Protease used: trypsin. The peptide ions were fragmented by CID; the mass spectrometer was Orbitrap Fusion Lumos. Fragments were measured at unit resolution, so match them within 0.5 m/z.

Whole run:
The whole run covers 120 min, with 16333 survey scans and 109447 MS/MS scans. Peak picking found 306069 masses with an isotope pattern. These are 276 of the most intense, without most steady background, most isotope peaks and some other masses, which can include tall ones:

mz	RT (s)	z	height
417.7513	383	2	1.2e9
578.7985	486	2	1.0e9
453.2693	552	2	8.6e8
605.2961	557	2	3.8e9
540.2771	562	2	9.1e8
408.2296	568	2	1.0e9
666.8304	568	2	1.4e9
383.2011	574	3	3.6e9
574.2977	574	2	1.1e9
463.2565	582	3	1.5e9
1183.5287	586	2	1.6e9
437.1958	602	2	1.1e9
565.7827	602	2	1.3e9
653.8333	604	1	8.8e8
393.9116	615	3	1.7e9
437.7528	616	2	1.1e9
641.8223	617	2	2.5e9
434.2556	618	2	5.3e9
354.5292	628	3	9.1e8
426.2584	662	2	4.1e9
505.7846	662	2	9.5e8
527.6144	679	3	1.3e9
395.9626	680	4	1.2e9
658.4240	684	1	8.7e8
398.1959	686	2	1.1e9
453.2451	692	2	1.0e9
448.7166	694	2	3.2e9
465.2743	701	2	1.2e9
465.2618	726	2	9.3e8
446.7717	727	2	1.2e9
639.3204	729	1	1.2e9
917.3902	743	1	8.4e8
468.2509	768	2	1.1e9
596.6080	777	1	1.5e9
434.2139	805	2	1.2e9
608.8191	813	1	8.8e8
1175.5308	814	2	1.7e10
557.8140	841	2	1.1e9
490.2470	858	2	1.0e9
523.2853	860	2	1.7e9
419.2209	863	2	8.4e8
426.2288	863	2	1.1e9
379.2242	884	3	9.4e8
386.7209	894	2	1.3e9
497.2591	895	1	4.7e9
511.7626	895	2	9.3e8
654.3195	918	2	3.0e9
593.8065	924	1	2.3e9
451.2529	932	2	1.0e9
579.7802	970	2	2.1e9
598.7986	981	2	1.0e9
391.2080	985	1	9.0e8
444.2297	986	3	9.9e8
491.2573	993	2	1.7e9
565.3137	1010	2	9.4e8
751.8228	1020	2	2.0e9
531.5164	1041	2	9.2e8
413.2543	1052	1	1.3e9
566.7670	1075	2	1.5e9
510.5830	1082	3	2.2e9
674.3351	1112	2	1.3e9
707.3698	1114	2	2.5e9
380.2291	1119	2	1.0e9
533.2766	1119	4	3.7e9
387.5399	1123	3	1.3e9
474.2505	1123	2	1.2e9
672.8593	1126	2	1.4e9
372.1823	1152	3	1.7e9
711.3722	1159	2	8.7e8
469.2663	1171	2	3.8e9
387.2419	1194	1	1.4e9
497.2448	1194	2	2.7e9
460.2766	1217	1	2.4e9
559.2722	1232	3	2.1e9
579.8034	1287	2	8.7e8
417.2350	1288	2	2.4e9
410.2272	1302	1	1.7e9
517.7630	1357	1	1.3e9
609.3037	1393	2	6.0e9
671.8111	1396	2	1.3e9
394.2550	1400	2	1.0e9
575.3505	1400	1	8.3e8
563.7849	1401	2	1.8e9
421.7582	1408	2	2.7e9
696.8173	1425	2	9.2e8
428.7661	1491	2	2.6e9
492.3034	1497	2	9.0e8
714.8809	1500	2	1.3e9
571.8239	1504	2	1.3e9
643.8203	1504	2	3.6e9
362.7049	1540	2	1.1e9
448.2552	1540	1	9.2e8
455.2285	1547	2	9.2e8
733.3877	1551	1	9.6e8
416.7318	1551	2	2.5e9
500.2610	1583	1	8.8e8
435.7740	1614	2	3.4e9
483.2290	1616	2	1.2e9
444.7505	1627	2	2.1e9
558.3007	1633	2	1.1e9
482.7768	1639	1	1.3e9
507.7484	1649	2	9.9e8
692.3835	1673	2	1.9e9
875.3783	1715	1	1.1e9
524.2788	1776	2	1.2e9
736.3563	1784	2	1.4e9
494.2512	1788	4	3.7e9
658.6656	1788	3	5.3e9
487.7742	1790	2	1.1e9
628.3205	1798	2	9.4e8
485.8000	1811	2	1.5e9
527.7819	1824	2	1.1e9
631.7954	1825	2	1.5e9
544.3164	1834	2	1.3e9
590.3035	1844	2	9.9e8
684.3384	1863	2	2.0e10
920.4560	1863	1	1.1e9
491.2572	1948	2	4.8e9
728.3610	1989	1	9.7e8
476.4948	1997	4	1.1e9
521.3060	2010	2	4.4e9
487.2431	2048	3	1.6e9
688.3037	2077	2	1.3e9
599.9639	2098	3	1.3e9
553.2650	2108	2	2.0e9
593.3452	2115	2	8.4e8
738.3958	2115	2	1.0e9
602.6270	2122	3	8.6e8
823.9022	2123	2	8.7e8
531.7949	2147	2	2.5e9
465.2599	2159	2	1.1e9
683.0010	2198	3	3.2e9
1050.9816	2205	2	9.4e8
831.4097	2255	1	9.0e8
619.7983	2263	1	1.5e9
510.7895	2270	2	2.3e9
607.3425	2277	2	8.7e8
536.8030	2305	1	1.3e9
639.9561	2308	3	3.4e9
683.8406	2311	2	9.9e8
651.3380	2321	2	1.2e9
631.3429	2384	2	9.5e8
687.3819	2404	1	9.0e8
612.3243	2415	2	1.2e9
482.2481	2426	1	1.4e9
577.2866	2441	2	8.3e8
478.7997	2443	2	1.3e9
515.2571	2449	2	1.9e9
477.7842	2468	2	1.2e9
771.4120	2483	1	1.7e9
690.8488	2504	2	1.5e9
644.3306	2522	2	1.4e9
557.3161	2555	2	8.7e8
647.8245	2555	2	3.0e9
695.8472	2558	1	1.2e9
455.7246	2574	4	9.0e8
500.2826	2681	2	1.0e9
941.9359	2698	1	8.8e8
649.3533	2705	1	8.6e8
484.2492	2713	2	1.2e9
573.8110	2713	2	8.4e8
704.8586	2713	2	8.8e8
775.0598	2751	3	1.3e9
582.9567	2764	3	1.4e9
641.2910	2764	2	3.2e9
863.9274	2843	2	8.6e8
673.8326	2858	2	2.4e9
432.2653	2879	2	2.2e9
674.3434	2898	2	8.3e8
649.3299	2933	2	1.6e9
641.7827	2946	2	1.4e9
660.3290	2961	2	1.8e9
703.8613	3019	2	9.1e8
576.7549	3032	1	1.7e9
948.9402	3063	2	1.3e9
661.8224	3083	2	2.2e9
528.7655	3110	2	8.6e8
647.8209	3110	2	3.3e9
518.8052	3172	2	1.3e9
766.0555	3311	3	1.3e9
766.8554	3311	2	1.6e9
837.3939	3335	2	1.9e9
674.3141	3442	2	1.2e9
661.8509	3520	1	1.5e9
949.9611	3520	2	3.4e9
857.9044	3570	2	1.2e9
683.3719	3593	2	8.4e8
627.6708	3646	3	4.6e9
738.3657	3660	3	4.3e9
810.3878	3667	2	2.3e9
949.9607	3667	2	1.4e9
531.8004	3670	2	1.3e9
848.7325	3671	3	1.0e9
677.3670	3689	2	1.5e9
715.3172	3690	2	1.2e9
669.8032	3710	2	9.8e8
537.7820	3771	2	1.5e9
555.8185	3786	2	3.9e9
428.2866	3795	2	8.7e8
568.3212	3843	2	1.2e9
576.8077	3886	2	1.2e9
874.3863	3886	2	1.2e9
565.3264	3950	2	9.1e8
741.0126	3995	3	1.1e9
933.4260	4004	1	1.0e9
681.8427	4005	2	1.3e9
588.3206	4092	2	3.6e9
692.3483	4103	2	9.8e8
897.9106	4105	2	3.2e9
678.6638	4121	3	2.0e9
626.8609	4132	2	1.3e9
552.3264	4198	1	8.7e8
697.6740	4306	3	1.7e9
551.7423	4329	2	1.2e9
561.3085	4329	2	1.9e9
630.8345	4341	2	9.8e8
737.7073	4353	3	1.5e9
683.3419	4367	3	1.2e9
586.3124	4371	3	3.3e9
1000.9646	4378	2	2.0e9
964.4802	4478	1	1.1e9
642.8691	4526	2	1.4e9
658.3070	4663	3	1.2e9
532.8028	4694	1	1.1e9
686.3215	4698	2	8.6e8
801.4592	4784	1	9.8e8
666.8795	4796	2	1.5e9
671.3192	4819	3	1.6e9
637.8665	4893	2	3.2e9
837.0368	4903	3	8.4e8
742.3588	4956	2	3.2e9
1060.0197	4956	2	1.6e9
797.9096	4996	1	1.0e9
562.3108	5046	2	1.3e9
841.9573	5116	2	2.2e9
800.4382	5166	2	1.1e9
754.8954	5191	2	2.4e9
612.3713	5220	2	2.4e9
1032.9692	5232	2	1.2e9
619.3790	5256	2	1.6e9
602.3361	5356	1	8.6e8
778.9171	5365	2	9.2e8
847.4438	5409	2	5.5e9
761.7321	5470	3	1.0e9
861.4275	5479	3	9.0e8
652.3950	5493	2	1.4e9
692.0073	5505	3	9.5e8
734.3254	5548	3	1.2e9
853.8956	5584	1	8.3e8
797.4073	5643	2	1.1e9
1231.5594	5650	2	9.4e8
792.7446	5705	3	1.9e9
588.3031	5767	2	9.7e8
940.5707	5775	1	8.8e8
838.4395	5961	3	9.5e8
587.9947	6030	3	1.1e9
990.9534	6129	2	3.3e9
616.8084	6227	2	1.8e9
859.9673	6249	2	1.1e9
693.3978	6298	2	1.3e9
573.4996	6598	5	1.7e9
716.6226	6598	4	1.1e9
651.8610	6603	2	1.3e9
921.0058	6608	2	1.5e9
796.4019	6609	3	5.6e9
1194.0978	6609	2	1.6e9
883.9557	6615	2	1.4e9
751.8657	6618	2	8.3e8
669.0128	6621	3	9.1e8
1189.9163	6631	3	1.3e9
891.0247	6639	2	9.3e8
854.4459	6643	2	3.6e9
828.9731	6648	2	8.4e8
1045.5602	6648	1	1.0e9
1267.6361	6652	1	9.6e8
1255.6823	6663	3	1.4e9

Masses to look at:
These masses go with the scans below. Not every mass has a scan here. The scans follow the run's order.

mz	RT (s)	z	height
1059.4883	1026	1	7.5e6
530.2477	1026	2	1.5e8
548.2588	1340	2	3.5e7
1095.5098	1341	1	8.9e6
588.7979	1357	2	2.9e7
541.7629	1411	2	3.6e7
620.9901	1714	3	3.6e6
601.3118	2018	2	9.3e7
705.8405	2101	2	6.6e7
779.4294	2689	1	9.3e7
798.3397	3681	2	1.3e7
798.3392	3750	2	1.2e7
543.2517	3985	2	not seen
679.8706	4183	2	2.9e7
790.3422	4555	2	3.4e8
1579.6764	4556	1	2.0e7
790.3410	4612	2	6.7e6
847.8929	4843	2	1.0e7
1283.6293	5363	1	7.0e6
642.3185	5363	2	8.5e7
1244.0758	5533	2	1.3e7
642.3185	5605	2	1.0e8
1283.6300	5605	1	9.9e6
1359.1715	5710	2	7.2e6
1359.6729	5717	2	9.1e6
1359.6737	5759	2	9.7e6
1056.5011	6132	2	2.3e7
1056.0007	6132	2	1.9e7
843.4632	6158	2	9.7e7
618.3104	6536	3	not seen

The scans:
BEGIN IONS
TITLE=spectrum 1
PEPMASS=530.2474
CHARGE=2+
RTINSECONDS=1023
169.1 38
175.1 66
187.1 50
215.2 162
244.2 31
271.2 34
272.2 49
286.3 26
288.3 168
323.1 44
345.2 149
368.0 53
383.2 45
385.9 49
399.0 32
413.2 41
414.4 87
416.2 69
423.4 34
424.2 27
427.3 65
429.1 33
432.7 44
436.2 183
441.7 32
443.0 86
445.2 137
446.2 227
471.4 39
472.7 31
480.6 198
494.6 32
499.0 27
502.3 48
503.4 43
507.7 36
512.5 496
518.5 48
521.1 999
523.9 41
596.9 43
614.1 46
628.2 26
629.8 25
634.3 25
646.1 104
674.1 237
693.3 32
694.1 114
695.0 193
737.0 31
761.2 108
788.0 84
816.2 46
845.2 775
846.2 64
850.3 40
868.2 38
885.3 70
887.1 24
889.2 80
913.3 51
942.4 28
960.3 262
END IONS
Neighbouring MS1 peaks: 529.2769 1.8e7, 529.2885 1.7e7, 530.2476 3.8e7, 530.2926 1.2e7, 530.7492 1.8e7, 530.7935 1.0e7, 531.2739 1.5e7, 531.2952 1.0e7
Likeliest peptide: VDGNC[Nethylmaleimide]TGLR
Confidence in the match: almost certain, 99%
Fragment assignments: 521.1 [precursor-H2O++] | 845.2 [y7] | 960.3 [y8] | 674.1 [y5] | 446.2 [y4] | 480.6 [y8++] | 288.3 [y2] | 215.2 [b2] | 345.2 [y3] | 414.4 [y7-H2O++] | 788.0 [y6] | 885.3 [b8] | 175.1 [y1] | 846.2 [y7 M+1] | 368.0 [b4-H2O] | 187.1 [a2] | 272.2 [b3] | 614.1 [b5] | 868.2 [b8-NH3] | 429.1 [y4-NH3] | 244.2 [a3] | 942.4 [y8-H2O]

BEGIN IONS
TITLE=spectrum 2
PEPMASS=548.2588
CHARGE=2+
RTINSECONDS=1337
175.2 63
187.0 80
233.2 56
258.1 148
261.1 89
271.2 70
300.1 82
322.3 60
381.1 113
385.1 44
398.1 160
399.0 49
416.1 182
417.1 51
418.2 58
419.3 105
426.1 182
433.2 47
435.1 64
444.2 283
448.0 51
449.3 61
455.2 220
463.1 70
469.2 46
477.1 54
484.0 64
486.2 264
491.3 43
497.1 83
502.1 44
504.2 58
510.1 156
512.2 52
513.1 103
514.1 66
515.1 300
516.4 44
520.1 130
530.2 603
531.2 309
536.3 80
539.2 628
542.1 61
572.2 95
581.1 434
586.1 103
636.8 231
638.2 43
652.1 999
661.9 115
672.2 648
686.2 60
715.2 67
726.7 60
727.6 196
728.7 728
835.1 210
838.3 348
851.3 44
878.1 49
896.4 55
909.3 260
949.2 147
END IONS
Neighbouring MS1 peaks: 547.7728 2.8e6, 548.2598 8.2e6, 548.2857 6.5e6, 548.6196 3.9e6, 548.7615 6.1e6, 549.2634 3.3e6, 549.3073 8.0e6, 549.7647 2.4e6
Likeliest peptide: ADAWAAEYAK
Confidence in the match: almost certain, 99%
Fragment assignments: 652.1 [y6] | 539.2 [precursor-H2O++] | 581.1 [y5] | 838.3 [y7] | 515.1 [b5] | 444.2 [b4] | 909.3 [y8] | 455.2 [y8++] | 416.1 [a4] | 426.1 [b4-H2O] | 510.1 [y4] | 258.1 [b3] | 949.2 [b9] | 381.1 [y3] | 513.1 [y9++] | 586.1 [b6] | 497.1 [b5-H2O] | 187.0 [b2] | 715.2 [b7] | 878.1 [b8]

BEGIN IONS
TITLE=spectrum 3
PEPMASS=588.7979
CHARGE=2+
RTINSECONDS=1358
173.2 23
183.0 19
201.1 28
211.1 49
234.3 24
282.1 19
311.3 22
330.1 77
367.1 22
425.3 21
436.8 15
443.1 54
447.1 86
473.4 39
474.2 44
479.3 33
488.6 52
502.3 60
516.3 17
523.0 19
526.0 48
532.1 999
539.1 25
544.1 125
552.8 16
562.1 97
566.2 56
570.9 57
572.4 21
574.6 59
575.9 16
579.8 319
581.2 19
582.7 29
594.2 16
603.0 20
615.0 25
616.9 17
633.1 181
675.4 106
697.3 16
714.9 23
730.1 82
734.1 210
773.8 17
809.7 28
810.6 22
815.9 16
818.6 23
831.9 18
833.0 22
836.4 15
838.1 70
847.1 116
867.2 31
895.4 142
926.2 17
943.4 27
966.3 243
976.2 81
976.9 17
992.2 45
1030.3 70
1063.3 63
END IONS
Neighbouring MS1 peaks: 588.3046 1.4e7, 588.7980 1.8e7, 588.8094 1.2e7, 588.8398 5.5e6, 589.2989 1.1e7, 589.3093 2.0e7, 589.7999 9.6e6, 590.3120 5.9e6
Likeliest peptide: IPAGYIDANDK
Confidence in the match: almost certain, 99%
Fragment assignments: 532.1 [y10++] | 579.8 [precursor-H2O++] | 966.3 [y9] | 895.4 [y8] | 544.1 [y5-H2O] | 675.4 [y6] | 562.1 [y5] | 447.1 [y4] | 730.1 [b7] | 1030.3 [b10] | 1063.3 [y10] | 502.3 [b5] | 211.1 [b2] | 615.0 [b6]

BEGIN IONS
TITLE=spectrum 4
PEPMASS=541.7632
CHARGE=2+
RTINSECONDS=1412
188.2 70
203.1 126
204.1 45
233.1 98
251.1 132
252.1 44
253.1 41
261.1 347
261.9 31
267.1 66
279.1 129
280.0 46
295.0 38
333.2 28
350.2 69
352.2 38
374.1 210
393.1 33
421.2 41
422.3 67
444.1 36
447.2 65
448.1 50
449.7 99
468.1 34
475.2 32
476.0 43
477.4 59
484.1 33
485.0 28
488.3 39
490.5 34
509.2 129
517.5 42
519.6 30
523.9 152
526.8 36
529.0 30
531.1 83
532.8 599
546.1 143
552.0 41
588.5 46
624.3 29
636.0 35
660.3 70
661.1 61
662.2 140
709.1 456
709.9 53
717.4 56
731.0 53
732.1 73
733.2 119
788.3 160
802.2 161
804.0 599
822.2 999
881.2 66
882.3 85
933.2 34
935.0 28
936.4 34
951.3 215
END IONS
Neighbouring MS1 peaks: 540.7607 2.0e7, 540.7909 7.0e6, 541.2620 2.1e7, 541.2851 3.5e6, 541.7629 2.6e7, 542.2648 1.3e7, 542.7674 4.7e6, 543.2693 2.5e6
Likeliest peptide: MELYVNGEK
Confidence in the match: highly likely, 95%
Fragment assignments: 822.2 [y7] | 532.8 [precursor-H2O++] | 709.1 [y6] | 261.1 [b2] | 951.3 [y8] | 374.1 [b3] | 546.1 [y5] | 733.2 [b6-NH3] | 233.1 [a2] | 732.1 [b6-H2O] | 709.9 [y6 M+1] | 636.0 [b5] | 936.4 [b8] | 529.0 [y5-NH3] | 333.2 [y3]

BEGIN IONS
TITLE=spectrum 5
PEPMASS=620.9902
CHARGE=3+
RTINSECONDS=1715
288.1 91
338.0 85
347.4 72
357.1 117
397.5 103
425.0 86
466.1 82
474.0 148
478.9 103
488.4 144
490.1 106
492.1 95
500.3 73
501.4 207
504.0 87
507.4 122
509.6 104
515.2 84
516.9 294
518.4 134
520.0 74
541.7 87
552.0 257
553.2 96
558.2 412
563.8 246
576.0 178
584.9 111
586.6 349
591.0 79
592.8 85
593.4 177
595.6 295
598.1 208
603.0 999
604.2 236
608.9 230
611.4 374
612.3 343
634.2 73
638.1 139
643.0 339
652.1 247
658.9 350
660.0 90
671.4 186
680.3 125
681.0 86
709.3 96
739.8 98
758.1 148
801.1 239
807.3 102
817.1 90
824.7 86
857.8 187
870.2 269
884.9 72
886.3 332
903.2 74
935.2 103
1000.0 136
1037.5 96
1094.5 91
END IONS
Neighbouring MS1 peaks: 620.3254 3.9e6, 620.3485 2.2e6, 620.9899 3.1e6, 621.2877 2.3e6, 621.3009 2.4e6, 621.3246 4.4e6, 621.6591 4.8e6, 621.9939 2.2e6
Likeliest peptide: NRDHSTTYGASLGGAIIK
Confidence in the match: almost certain, 98%
Fragment assignments: 558.2 [y6] | 586.6 [b11-H2O++] | 886.3 [y10] | 595.6 [b11++] | 516.9 [b9++ or y11-NH3++] | 552.0 [b10++] | 652.1 [b12++] | 501.4 [y5] | 857.8 [b17++] | 671.4 [y7] | 576.0 [y12++] | 709.3 [b14++] | 681.0 [b13++]

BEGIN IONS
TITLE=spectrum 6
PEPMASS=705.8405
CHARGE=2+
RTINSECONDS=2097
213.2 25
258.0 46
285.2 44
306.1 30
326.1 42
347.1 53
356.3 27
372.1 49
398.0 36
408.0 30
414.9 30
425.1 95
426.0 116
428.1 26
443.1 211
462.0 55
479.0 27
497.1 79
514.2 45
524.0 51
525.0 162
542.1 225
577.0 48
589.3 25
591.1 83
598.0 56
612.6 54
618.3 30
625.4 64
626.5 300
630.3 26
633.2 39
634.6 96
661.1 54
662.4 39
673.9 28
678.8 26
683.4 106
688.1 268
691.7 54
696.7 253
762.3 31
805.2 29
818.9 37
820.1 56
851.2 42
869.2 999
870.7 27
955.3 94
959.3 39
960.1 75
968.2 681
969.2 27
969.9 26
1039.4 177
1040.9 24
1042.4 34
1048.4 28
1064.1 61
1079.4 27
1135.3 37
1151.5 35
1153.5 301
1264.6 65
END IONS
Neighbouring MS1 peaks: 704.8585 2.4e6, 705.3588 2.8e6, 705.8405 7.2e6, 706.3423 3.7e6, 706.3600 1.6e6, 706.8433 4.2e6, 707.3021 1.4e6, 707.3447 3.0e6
Likeliest peptide: SAVNAVYDEDSLK
Confidence in the match: almost certain, 99%
Fragment assignments: 869.2 [y7] | 968.2 [y8] | 1153.5 [y10] | 626.5 [y11++] | 688.1 [b7-NH3 or y6-H2O] | 696.7 [precursor-H2O++] | 542.1 [b6] | 443.1 [b5] | 1039.4 [y9] | 525.0 [b6-NH3] | 426.0 [b5-NH3] | 425.1 [b5-H2O] | 591.1 [y5] | 820.1 [b8] | 462.0 [y4] | 347.1 [y3] | 524.0 [b6-H2O] | 372.1 [b4] | 258.0 [b3] | 851.2 [y7-H2O] | 1135.3 [y10-H2O] | 414.9 [a5] | 969.2 [y8 M+1]

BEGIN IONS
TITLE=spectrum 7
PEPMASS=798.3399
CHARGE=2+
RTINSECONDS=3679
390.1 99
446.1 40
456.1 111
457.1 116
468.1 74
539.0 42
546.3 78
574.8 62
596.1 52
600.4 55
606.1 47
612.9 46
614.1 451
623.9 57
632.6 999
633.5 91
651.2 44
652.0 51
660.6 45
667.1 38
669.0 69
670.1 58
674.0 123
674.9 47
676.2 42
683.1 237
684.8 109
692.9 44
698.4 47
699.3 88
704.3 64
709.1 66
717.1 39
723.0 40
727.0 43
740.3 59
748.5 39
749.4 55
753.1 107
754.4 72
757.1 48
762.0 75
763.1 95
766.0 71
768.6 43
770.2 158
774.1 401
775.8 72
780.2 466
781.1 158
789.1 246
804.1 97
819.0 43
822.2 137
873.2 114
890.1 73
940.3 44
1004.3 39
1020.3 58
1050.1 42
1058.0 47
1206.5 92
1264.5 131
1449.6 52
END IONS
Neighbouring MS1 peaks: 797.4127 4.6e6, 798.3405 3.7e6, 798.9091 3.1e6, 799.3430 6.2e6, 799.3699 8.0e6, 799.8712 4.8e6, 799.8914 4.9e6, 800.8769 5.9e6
Likeliest peptide: DDTPM[Oxidation]FVC[Nethylmaleimide]GVNEK
Confidence in the match: almost certain, 99%
Fragment assignments: 632.6 [y10++] | 774.1 [y6] | 789.1 [precursor-H2O++] | 683.1 [y11++] | 822.2 [b7] | 1264.5 [y10] | 873.2 [y7] | 390.1 [y3] | 804.1 [b7-H2O] | 1206.5 [b10] | 546.3 [y5] | 1020.3 [y8] | 1449.6 [b12] | 757.1 [y6-NH3] | 1050.1 [b8] | 723.0 [b6]

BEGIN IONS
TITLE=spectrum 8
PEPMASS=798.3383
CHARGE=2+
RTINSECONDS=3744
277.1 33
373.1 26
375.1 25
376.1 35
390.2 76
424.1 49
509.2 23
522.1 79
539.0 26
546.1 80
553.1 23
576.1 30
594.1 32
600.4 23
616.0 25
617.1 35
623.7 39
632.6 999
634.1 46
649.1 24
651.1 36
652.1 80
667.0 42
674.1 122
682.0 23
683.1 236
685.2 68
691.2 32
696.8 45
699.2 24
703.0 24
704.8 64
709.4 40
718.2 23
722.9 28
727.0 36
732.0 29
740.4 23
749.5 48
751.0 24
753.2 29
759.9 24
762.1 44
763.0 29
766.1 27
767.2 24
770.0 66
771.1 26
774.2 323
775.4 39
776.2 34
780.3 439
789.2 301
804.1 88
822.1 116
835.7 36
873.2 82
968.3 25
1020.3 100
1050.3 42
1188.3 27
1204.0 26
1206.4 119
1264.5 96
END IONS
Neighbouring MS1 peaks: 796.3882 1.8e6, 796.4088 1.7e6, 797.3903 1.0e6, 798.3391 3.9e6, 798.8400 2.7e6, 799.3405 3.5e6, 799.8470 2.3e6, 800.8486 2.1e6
The same precursor as scan 7. Recurring here: that scan's y3, y5, y6, y7, y8, y10, y10++ and y11++.
Likeliest peptide: DDTPM[Oxidation]FVC[Nethylmaleimide]GVNEK
Confidence in the match: almost certain, 99%
Fragment assignments: 632.6 [y10++] | 774.2 [y6] | 789.2 [precursor-H2O++] | 683.1 [y11++] | 674.1 [y11-H2O++] | 1206.4 [b10] | 822.1 [b7] | 1020.3 [y8] | 1264.5 [y10] | 804.1 [b7-H2O] | 873.2 [y7] | 546.1 [y5] | 390.2 [y3] | 1050.3 [b8] | 576.1 [b5] | 1188.3 [b10-H2O]

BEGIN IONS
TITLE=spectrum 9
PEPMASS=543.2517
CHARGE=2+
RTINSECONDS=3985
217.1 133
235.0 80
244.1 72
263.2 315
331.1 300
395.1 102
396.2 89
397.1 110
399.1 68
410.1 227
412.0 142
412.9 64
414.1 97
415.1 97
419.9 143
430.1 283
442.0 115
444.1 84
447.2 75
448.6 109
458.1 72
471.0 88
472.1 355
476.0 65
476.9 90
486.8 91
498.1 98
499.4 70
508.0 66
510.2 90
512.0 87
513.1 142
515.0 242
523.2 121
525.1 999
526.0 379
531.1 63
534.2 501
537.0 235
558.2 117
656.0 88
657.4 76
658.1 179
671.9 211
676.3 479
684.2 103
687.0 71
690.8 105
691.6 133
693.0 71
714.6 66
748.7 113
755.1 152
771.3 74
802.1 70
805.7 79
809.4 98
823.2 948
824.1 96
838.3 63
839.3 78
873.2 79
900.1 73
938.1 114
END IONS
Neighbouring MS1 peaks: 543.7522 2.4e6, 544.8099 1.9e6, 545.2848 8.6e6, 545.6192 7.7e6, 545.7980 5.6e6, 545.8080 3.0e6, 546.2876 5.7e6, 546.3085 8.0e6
Likeliest peptide: FDFMDVSPK
Confidence in the match: almost certain, 99%
Fragment assignments: 823.2 [y7] | 534.2 [precursor-H2O++] | 676.3 [y6] | 263.2 [b2] | 331.1 [y3] | 430.1 [y4] | 410.1 [b3] | 755.1 [b6] | 412.0 [y7++ or y4-H2O] | 523.2 [b4-H2O] | 938.1 [y8] | 656.0 [b5] | 235.0 [a2] | 244.1 [y2]

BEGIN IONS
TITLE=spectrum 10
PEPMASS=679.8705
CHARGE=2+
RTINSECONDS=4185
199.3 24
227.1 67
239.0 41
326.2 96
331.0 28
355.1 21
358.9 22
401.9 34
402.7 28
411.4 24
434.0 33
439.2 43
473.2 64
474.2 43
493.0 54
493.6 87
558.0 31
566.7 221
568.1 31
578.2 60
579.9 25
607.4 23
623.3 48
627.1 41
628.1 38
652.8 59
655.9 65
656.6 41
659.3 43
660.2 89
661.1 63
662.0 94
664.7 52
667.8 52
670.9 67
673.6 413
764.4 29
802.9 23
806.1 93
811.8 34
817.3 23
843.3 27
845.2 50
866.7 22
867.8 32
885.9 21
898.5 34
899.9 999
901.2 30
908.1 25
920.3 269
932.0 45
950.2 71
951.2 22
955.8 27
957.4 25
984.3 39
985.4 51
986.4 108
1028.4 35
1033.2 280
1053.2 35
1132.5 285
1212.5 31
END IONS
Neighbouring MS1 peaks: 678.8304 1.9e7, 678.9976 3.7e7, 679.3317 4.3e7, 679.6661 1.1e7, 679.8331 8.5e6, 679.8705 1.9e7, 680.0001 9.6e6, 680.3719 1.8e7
Likeliest peptide: ILVLNC[Nethylmaleimide]GSSSIK
Confidence in the match: almost certain, 99%
Fragment assignments: 1132.5 [y10] | 1033.2 [y9] | 920.3 [y8] | 566.7 [y10++] | 326.2 [b3] | 806.1 [y7] | 227.1 [b2] | 578.2 [y6] | 439.2 [b4] | 434.0 [y4] | 1212.5 [b11]

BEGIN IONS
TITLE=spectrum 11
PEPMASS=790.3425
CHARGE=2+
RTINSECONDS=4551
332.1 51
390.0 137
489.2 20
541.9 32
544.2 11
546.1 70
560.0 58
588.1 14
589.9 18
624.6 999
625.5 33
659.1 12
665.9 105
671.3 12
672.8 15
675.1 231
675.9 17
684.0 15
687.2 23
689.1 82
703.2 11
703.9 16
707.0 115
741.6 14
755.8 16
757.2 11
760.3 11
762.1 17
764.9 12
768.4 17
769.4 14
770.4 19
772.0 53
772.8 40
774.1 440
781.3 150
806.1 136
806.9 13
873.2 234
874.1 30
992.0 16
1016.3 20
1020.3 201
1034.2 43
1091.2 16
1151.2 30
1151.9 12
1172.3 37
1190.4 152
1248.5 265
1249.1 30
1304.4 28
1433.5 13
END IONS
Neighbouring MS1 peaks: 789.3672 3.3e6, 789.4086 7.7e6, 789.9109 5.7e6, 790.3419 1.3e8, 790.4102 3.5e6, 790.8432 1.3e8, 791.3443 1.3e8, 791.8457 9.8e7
Against scan 8, the neutral mass is about 15.99 Da lighter. Shared peaks include scan 8's y3, y5, y6, y7 and y8. Shifted by that mass: that scan's b5 to 560.0, b7 to 806.1, b8 to 1034.2, b10 to 1190.4, y10 to 1248.5.
Likeliest peptide: DDTPMFVC[Nethylmaleimide]GVNEK
Confidence in the match: almost certain, 99%
Fragment assignments: 624.6 [y10++] | 774.1 [y6] | 1248.5 [y10] | 873.2 [y7] | 675.1 [y11++] | 1020.3 [y8] | 1190.4 [b10] | 781.3 [precursor-H2O++] | 390.0 [y3] | 806.1 [b7] | 707.0 [b6] | 689.1 [b6-H2O] | 546.1 [y5] | 560.0 [b5] | 332.1 [b3] | 1034.2 [b8] | 1172.3 [b10-H2O] | 541.9 [b5-H2O] | 1151.2 [y9] | 874.1 [y7 M+1] | 1304.4 [b11] | 489.2 [y4] | 1016.3 [b8-H2O] | 806.9 [b7 M+1]

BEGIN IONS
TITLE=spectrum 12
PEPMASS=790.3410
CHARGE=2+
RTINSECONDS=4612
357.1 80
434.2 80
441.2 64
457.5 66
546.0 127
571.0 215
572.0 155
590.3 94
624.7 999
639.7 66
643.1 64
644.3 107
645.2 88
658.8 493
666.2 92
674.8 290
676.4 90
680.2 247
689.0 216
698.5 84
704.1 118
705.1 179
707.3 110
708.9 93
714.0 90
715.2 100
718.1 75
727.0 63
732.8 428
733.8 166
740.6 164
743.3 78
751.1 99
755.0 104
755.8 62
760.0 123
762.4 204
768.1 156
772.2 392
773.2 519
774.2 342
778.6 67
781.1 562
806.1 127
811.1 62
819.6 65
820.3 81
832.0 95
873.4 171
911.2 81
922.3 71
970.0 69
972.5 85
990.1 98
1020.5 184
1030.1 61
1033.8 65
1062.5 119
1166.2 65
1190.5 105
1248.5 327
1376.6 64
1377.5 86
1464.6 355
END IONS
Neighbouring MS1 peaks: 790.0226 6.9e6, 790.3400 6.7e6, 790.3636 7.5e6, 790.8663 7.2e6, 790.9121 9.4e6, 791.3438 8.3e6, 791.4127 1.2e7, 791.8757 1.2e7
Same precursor as scan 11. The peaks in common include scan 11's b6, b7, b10, y7, y8, y10 and y10++.
Likeliest peptide: DDTPMFVC[Nethylmaleimide]GVNEK
Confidence in the match: almost certain, 99%
Fragment assignments: 624.7 [y10++] | 781.1 [precursor-H2O++] | 732.8 [y12++] | 1464.6 [y12] | 1248.5 [y10] | 1020.5 [y8] | 873.4 [y7] | 806.1 [b7] | 707.3 [b6] | 1190.5 [b10]

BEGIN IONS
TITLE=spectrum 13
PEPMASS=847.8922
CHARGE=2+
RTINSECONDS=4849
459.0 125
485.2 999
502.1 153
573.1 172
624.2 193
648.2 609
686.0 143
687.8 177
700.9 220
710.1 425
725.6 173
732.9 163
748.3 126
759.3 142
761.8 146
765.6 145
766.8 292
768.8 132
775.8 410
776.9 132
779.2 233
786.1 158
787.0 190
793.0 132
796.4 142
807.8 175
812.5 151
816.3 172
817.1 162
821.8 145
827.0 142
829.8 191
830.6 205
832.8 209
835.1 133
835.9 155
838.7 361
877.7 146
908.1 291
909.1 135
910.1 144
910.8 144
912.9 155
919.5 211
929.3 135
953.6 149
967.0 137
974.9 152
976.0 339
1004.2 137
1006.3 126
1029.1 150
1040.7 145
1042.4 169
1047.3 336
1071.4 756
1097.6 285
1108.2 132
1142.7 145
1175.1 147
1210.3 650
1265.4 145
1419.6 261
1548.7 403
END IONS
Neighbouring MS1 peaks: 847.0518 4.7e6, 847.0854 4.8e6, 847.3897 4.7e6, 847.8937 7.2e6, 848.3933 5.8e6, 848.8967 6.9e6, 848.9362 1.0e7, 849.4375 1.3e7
Likeliest peptide: TEYMVYEMYPQIK
Confidence in the match: almost certain, 99%
Fragment assignments: 485.2 [y4] | 1071.4 [y8] | 1210.3 [b9] | 648.2 [y5] | 1548.7 [b12] | 838.7 [precursor-H2O++] | 1047.3 [b8] | 908.1 [y7] | 779.2 [y6] | 624.2 [b5] | 787.0 [b6] | 732.9 [y11++] | 909.1 [y7 M+1]

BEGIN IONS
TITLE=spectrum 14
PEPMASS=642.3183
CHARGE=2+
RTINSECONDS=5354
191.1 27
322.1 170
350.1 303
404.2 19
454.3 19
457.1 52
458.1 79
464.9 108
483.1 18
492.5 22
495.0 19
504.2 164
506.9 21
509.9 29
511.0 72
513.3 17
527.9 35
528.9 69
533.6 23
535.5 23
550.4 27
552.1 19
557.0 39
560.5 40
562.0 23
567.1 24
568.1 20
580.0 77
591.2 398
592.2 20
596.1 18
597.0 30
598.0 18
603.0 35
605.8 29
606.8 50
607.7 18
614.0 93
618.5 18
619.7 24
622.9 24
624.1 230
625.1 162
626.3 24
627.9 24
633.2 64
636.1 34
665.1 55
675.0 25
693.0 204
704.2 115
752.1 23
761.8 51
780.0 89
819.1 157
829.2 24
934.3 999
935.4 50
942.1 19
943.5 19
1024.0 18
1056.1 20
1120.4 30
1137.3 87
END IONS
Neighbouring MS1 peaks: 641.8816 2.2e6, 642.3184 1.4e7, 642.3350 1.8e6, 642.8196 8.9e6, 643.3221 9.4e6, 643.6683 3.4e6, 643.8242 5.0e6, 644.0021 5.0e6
Likeliest peptide: YWDDISPFLK
Confidence in the match: almost certain, 99%
Fragment assignments: 934.3 [y8] | 591.2 [y5] | 350.1 [b2] | 693.0 [b5] | 322.1 [a2] | 504.2 [y4] | 819.1 [y7] | 704.2 [y6] | 464.9 [b3] | 780.0 [b6] | 1137.3 [b9] | 580.0 [b4] | 633.2 [precursor-H2O++] | 665.1 [a5] | 935.4 [y8 M+1] | 1120.4 [y9] | 675.0 [b5-H2O] | 562.0 [b4-H2O] | 752.1 [a6] | 592.2 [y5 M+1]

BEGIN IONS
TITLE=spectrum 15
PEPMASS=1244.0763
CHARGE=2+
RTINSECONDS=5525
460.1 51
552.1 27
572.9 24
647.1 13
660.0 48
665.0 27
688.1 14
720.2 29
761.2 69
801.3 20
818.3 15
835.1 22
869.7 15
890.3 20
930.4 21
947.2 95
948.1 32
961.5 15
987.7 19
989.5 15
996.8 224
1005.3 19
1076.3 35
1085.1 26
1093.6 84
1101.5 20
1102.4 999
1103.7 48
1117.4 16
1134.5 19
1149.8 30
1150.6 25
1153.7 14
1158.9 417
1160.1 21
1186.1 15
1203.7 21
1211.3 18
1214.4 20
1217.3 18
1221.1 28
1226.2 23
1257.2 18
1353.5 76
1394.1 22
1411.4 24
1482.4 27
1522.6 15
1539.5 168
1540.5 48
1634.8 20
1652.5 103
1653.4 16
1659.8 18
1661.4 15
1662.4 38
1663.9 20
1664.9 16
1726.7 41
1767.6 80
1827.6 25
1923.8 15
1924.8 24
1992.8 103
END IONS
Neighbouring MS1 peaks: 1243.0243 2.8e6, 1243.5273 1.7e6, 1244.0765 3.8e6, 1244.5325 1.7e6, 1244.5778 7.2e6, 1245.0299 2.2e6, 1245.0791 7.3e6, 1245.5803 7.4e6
Likeliest peptide: AVLPNPQDLGENYEGETSIGC[Nethylmaleimide]R
Confidence in the match: almost certain, 99%
Fragment assignments: 1102.4 [y19++] | 1158.9 [y20++] | 996.8 [y17++] | 1539.5 [y13] | 1652.5 [y14] | 1992.8 [y17] | 947.2 [y8] | 1093.6 [y19-H2O++] | 1767.6 [y15] | 1353.5 [y11] | 761.2 [y6] | 460.1 [y3] | 660.0 [y5] | 1726.7 [b16] | 1076.3 [y9] | 948.1 [y8 M+1] | 1149.8 [y20-H2O++] | 720.2 [b7] | 1482.4 [y12] | 1827.6 [b17] | 1411.4 [b13] | 572.9 [y4] | 835.1 [b8] | 930.4 [b9-H2O] | 890.3 [y7] | 1134.5 [b11] | 1653.4 [y14 M+1]

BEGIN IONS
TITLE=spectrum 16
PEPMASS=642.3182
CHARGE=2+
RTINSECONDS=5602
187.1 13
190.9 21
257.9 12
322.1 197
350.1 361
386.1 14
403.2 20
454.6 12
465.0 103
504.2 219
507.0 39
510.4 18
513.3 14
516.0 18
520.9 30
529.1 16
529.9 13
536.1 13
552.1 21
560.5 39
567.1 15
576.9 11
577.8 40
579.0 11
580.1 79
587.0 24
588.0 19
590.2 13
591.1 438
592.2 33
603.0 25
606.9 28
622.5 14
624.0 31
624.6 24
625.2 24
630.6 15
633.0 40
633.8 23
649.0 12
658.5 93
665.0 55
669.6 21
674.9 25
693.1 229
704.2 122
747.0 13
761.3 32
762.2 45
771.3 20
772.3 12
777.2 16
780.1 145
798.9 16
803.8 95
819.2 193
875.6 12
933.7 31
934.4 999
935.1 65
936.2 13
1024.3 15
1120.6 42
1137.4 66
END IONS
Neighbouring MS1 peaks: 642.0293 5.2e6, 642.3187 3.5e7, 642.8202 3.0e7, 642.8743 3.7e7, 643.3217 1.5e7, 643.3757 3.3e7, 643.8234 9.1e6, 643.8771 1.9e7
Same precursor as scan 14, but 4 min later. The peaks in common include scan 14's b6, b9, y4, y5, y6, y7, y8 and y9.
Likeliest peptide: YWDDISPFLK
Confidence in the match: almost certain, 99%
Fragment assignments: 934.4 [y8] | 591.1 [y5] | 350.1 [b2] | 693.1 [b5] | 504.2 [y4] | 322.1 [a2] | 819.2 [y7] | 780.1 [b6] | 704.2 [y6] | 465.0 [b3] | 580.1 [b4] | 1137.4 [b9] | 762.2 [b6-H2O] | 1120.6 [y9] | 592.2 [y5 M+1] | 552.1 [a4]

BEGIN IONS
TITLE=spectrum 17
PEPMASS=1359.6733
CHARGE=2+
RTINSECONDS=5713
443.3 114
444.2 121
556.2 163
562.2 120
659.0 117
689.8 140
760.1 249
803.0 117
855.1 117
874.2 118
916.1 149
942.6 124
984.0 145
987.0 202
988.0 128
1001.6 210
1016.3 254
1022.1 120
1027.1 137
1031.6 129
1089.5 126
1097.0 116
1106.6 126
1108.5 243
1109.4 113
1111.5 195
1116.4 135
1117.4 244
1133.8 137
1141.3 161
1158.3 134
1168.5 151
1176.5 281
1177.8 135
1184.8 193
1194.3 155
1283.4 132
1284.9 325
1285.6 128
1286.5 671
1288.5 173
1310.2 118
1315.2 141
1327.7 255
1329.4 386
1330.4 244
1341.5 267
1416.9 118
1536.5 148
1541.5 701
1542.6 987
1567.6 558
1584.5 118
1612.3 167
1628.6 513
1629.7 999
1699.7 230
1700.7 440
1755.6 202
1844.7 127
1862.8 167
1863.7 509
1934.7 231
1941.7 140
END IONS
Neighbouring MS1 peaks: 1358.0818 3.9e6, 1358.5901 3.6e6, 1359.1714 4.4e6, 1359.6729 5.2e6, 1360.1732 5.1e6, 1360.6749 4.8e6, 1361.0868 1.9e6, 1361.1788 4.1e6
Likeliest peptide: LNNIEISAYASPDGGVELNTGLAENR selected as M+1
Confidence in the match: highly likely, 90%
Fragment assignments: 1541.5 [y15] | 1628.6 [y16] | 1329.4 [y13] | 1176.5 [b11] | 760.1 [y7] | 1330.4 [y13 M+1] | 1699.7 [y17] | 1862.8 [y18] | 556.2 [a5] | 1116.4 [y10] | 1158.3 [b11-H2O] | 1844.7 [y18-H2O] | 1089.5 [b10] | 1584.5 [b16-NH3] | 874.2 [y8] | 659.0 [y6] | 855.1 [b8]

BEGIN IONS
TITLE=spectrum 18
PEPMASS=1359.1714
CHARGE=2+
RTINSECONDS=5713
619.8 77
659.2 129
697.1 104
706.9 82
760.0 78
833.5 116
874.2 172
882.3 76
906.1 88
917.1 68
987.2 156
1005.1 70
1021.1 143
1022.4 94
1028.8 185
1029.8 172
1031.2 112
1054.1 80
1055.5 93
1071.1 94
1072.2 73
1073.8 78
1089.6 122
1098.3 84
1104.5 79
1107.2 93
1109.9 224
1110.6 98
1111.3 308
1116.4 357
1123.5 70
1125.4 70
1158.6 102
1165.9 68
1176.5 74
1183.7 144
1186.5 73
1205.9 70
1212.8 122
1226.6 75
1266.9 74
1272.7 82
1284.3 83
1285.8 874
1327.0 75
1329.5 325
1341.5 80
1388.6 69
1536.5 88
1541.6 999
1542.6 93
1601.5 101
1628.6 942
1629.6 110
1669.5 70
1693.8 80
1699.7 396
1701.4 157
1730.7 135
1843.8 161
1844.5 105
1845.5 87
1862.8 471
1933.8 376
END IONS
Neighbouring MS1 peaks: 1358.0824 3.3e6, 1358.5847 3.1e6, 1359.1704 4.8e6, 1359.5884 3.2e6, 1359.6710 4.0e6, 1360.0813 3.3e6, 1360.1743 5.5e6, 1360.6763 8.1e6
Likeliest peptide: LNNIEISAYASPDGGVELNTGLAENR
Confidence in the match: almost certain, 99%
Fragment assignments: 1541.6 [y15] | 1628.6 [y16] | 1862.8 [y18] | 1699.7 [y17] | 1933.8 [y19] | 1116.4 [y10] | 1329.5 [y13] | 874.2 [y8] | 1843.8 [b18] | 987.2 [y9] | 1730.7 [b17] | 659.2 [y6] | 1629.6 [y16 M+1] | 697.1 [b6] | 1158.6 [b11-H2O] | 1601.5 [b16] | 1542.6 [y15 M+1] | 1176.5 [b11] | 1388.6 [b13]

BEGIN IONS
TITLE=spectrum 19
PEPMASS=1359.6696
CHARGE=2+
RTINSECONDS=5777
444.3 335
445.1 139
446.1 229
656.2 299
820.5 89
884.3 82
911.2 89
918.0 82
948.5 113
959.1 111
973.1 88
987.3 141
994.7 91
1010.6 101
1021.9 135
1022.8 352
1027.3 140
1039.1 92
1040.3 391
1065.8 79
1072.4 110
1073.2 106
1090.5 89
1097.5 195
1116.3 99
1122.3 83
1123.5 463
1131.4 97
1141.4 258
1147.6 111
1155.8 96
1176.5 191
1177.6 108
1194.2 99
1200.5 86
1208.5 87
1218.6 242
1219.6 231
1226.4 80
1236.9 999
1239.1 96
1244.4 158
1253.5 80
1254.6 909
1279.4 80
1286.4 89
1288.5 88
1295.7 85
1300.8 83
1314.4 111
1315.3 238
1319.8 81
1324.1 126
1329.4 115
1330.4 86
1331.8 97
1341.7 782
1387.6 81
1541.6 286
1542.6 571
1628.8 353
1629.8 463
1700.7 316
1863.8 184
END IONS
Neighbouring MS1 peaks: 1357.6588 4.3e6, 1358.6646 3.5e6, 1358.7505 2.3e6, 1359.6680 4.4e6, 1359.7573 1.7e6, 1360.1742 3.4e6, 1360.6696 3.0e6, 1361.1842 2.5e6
Likeliest peptide: not identified

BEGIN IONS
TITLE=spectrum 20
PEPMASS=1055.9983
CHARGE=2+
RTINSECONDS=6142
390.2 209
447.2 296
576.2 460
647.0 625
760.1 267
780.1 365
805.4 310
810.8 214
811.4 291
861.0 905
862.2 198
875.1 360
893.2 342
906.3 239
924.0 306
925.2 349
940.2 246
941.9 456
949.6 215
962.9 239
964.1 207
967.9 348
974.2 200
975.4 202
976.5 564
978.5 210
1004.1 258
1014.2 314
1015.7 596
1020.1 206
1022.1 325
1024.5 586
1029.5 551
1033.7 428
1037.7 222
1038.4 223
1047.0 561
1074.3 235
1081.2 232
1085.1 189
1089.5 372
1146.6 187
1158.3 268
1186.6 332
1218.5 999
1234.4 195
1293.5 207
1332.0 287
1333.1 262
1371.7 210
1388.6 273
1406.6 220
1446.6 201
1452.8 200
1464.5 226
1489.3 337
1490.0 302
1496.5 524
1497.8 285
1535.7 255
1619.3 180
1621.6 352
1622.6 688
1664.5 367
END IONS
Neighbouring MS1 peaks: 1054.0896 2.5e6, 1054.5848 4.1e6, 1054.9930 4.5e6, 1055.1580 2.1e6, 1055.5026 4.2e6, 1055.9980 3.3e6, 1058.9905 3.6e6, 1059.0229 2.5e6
Likeliest peptide: DDYEVTGLELDTLAETAQK
Confidence in the match: highly likely, 90%
Fragment assignments: 1218.5 [y11] | 861.0 [y8] | 647.0 [y6] | 976.5 [y9] | 1047.0 [precursor-H2O++] | 576.2 [y5] | 1089.5 [y10] | 1664.5 [b15] | 780.1 [b7] | 875.1 [b8-H2O] | 893.2 [b8] | 1489.3 [y14] | 1022.1 [b9] | 447.2 [y4] | 1388.6 [y13] | 760.1 [y7] | 1004.1 [b9-H2O] | 1535.7 [b14] | 1464.5 [b13] | 862.2 [y8 M+1]

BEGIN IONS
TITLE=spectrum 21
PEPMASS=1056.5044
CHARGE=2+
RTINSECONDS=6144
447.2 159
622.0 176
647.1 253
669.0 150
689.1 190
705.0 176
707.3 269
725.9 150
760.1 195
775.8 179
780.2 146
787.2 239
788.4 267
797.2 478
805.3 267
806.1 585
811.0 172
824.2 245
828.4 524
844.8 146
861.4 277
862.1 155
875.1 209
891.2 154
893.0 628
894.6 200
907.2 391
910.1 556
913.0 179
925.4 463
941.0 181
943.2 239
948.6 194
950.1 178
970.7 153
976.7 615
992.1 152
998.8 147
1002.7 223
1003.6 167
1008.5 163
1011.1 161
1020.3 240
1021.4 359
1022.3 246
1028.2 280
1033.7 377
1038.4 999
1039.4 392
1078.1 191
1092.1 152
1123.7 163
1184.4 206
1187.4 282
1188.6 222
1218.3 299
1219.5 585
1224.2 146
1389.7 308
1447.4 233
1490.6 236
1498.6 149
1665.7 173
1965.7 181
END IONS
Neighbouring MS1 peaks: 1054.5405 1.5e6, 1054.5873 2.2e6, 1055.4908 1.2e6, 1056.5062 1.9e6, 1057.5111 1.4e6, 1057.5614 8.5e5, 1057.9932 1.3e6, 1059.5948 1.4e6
Likeliest peptide: DDYEVTGLELDTLAETAQK selected as M+1
Confidence in the match: almost certain, 99%
Fragment assignments: 893.0 [b8] | 976.7 [y9] | 1218.3 [y11] | 861.4 [y8] | 647.1 [y6] | 875.1 [b8-H2O] | 760.1 [y7] | 941.0 [y17++] | 622.0 [b5] | 705.0 [b6-H2O] | 447.2 [y4] | 780.2 [b7]

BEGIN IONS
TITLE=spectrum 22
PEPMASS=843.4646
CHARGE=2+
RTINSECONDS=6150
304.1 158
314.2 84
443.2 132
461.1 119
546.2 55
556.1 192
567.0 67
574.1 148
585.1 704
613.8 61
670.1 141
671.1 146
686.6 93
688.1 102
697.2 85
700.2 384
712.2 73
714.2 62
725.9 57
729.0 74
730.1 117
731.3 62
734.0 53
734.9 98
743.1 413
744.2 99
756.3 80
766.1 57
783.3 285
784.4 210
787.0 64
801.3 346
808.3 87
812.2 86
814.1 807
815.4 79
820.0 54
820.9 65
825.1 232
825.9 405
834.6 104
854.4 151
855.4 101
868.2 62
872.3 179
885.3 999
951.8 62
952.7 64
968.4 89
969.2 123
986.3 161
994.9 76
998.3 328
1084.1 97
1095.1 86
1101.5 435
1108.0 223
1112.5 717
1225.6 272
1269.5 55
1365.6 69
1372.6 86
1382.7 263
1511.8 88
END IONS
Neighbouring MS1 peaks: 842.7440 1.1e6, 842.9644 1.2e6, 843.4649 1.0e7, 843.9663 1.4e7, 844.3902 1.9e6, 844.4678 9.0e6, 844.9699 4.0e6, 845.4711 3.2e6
Likeliest peptide: TVLFINLANDPAIER
Confidence in the match: almost certain, 99%
Fragment assignments: 885.3 [y8] | 814.1 [y7] | 1112.5 [y10] | 585.1 [y5] | 1101.5 [b10] | 743.1 [y13++] | 700.2 [y6] | 801.3 [b7] | 998.3 [y9] | 783.3 [b7-H2O] | 1225.6 [y11] | 1382.7 [b13] | 556.1 [b5-H2O] | 872.3 [b8] | 986.3 [b9] | 304.1 [y2] | 854.4 [b8-H2O] | 574.1 [b5] | 671.1 [b6-NH3] | 670.1 [b6-H2O] | 443.2 [b4-H2O or y8++] | 969.2 [b9-NH3] | 461.1 [b4] | 834.6 [precursor-H2O++] | 688.1 [b6] | 686.6 [y12++] | 968.4 [b9-H2O] | 1511.8 [b14] | 1372.6 [y12] | 314.2 [b3] | 1365.6 [b13-NH3] | 868.2 [y8-NH3] | 546.2 [a5] | 1269.5 [b12]

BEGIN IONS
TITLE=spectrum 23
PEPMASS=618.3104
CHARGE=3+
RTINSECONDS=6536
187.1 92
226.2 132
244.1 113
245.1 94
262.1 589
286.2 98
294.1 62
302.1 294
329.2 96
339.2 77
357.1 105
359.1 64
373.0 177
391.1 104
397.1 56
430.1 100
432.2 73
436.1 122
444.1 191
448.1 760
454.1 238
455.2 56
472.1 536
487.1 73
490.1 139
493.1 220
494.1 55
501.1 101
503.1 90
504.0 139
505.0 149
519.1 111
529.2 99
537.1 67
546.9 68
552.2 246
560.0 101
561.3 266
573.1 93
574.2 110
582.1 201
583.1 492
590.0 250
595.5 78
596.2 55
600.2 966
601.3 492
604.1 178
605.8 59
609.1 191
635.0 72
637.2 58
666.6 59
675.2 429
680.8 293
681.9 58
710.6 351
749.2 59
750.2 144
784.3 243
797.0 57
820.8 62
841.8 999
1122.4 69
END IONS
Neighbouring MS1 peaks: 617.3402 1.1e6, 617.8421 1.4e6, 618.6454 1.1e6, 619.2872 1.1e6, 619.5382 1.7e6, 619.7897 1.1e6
Likeliest peptide: GIDFAFVTMHAGLGNFR
Confidence in the match: highly likely, 90%
Fragment assignments: 841.8 [y15++] | 675.2 [y12++] | 710.6 [y13++] | 680.8 [b13++] | 552.2 [y10++] | 784.3 [y14++] | 493.1 [y4] | 750.2 [b7] | 504.0 [b5] | 436.1 [y3 or y8++] | 560.0 [b10++] | 595.5 [b11++] | 494.1 [y4 M+1]

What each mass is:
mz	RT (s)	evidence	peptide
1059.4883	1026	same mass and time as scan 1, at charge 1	VDGNC[Nethylmaleimide]TGLR
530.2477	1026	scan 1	VDGNC[Nethylmaleimide]TGLR
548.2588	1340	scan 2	ADAWAAEYAK
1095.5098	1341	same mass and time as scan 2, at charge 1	ADAWAAEYAK
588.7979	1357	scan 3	IPAGYIDANDK
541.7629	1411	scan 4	MELYVNGEK
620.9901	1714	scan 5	NRDHSTTYGASLGGAIIK
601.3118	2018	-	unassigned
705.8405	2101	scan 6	SAVNAVYDEDSLK
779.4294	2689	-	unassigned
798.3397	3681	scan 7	DDTPM[Oxidation]FVC[Nethylmaleimide]GVNEK
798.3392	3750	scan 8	DDTPM[Oxidation]FVC[Nethylmaleimide]GVNEK
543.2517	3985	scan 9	FDFMDVSPK
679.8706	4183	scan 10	ILVLNC[Nethylmaleimide]GSSSIK
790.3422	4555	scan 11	DDTPMFVC[Nethylmaleimide]GVNEK
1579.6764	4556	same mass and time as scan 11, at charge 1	DDTPMFVC[Nethylmaleimide]GVNEK
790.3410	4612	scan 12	DDTPMFVC[Nethylmaleimide]GVNEK
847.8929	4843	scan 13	TEYMVYEMYPQIK
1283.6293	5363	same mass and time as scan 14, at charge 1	YWDDISPFLK
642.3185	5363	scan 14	YWDDISPFLK
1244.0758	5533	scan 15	AVLPNPQDLGENYEGETSIGC[Nethylmaleimide]R
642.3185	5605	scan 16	YWDDISPFLK
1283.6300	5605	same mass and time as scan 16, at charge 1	YWDDISPFLK
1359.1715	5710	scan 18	LNNIEISAYASPDGGVELNTGLAENR
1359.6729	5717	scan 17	LNNIEISAYASPDGGVELNTGLAENR selected as M+1
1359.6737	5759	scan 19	unassigned
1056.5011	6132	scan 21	DDYEVTGLELDTLAETAQK selected as M+1
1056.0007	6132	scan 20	DDYEVTGLELDTLAETAQK
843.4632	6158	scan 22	TVLFINLANDPAIER
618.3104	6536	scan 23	GIDFAFVTMHAGLGNFR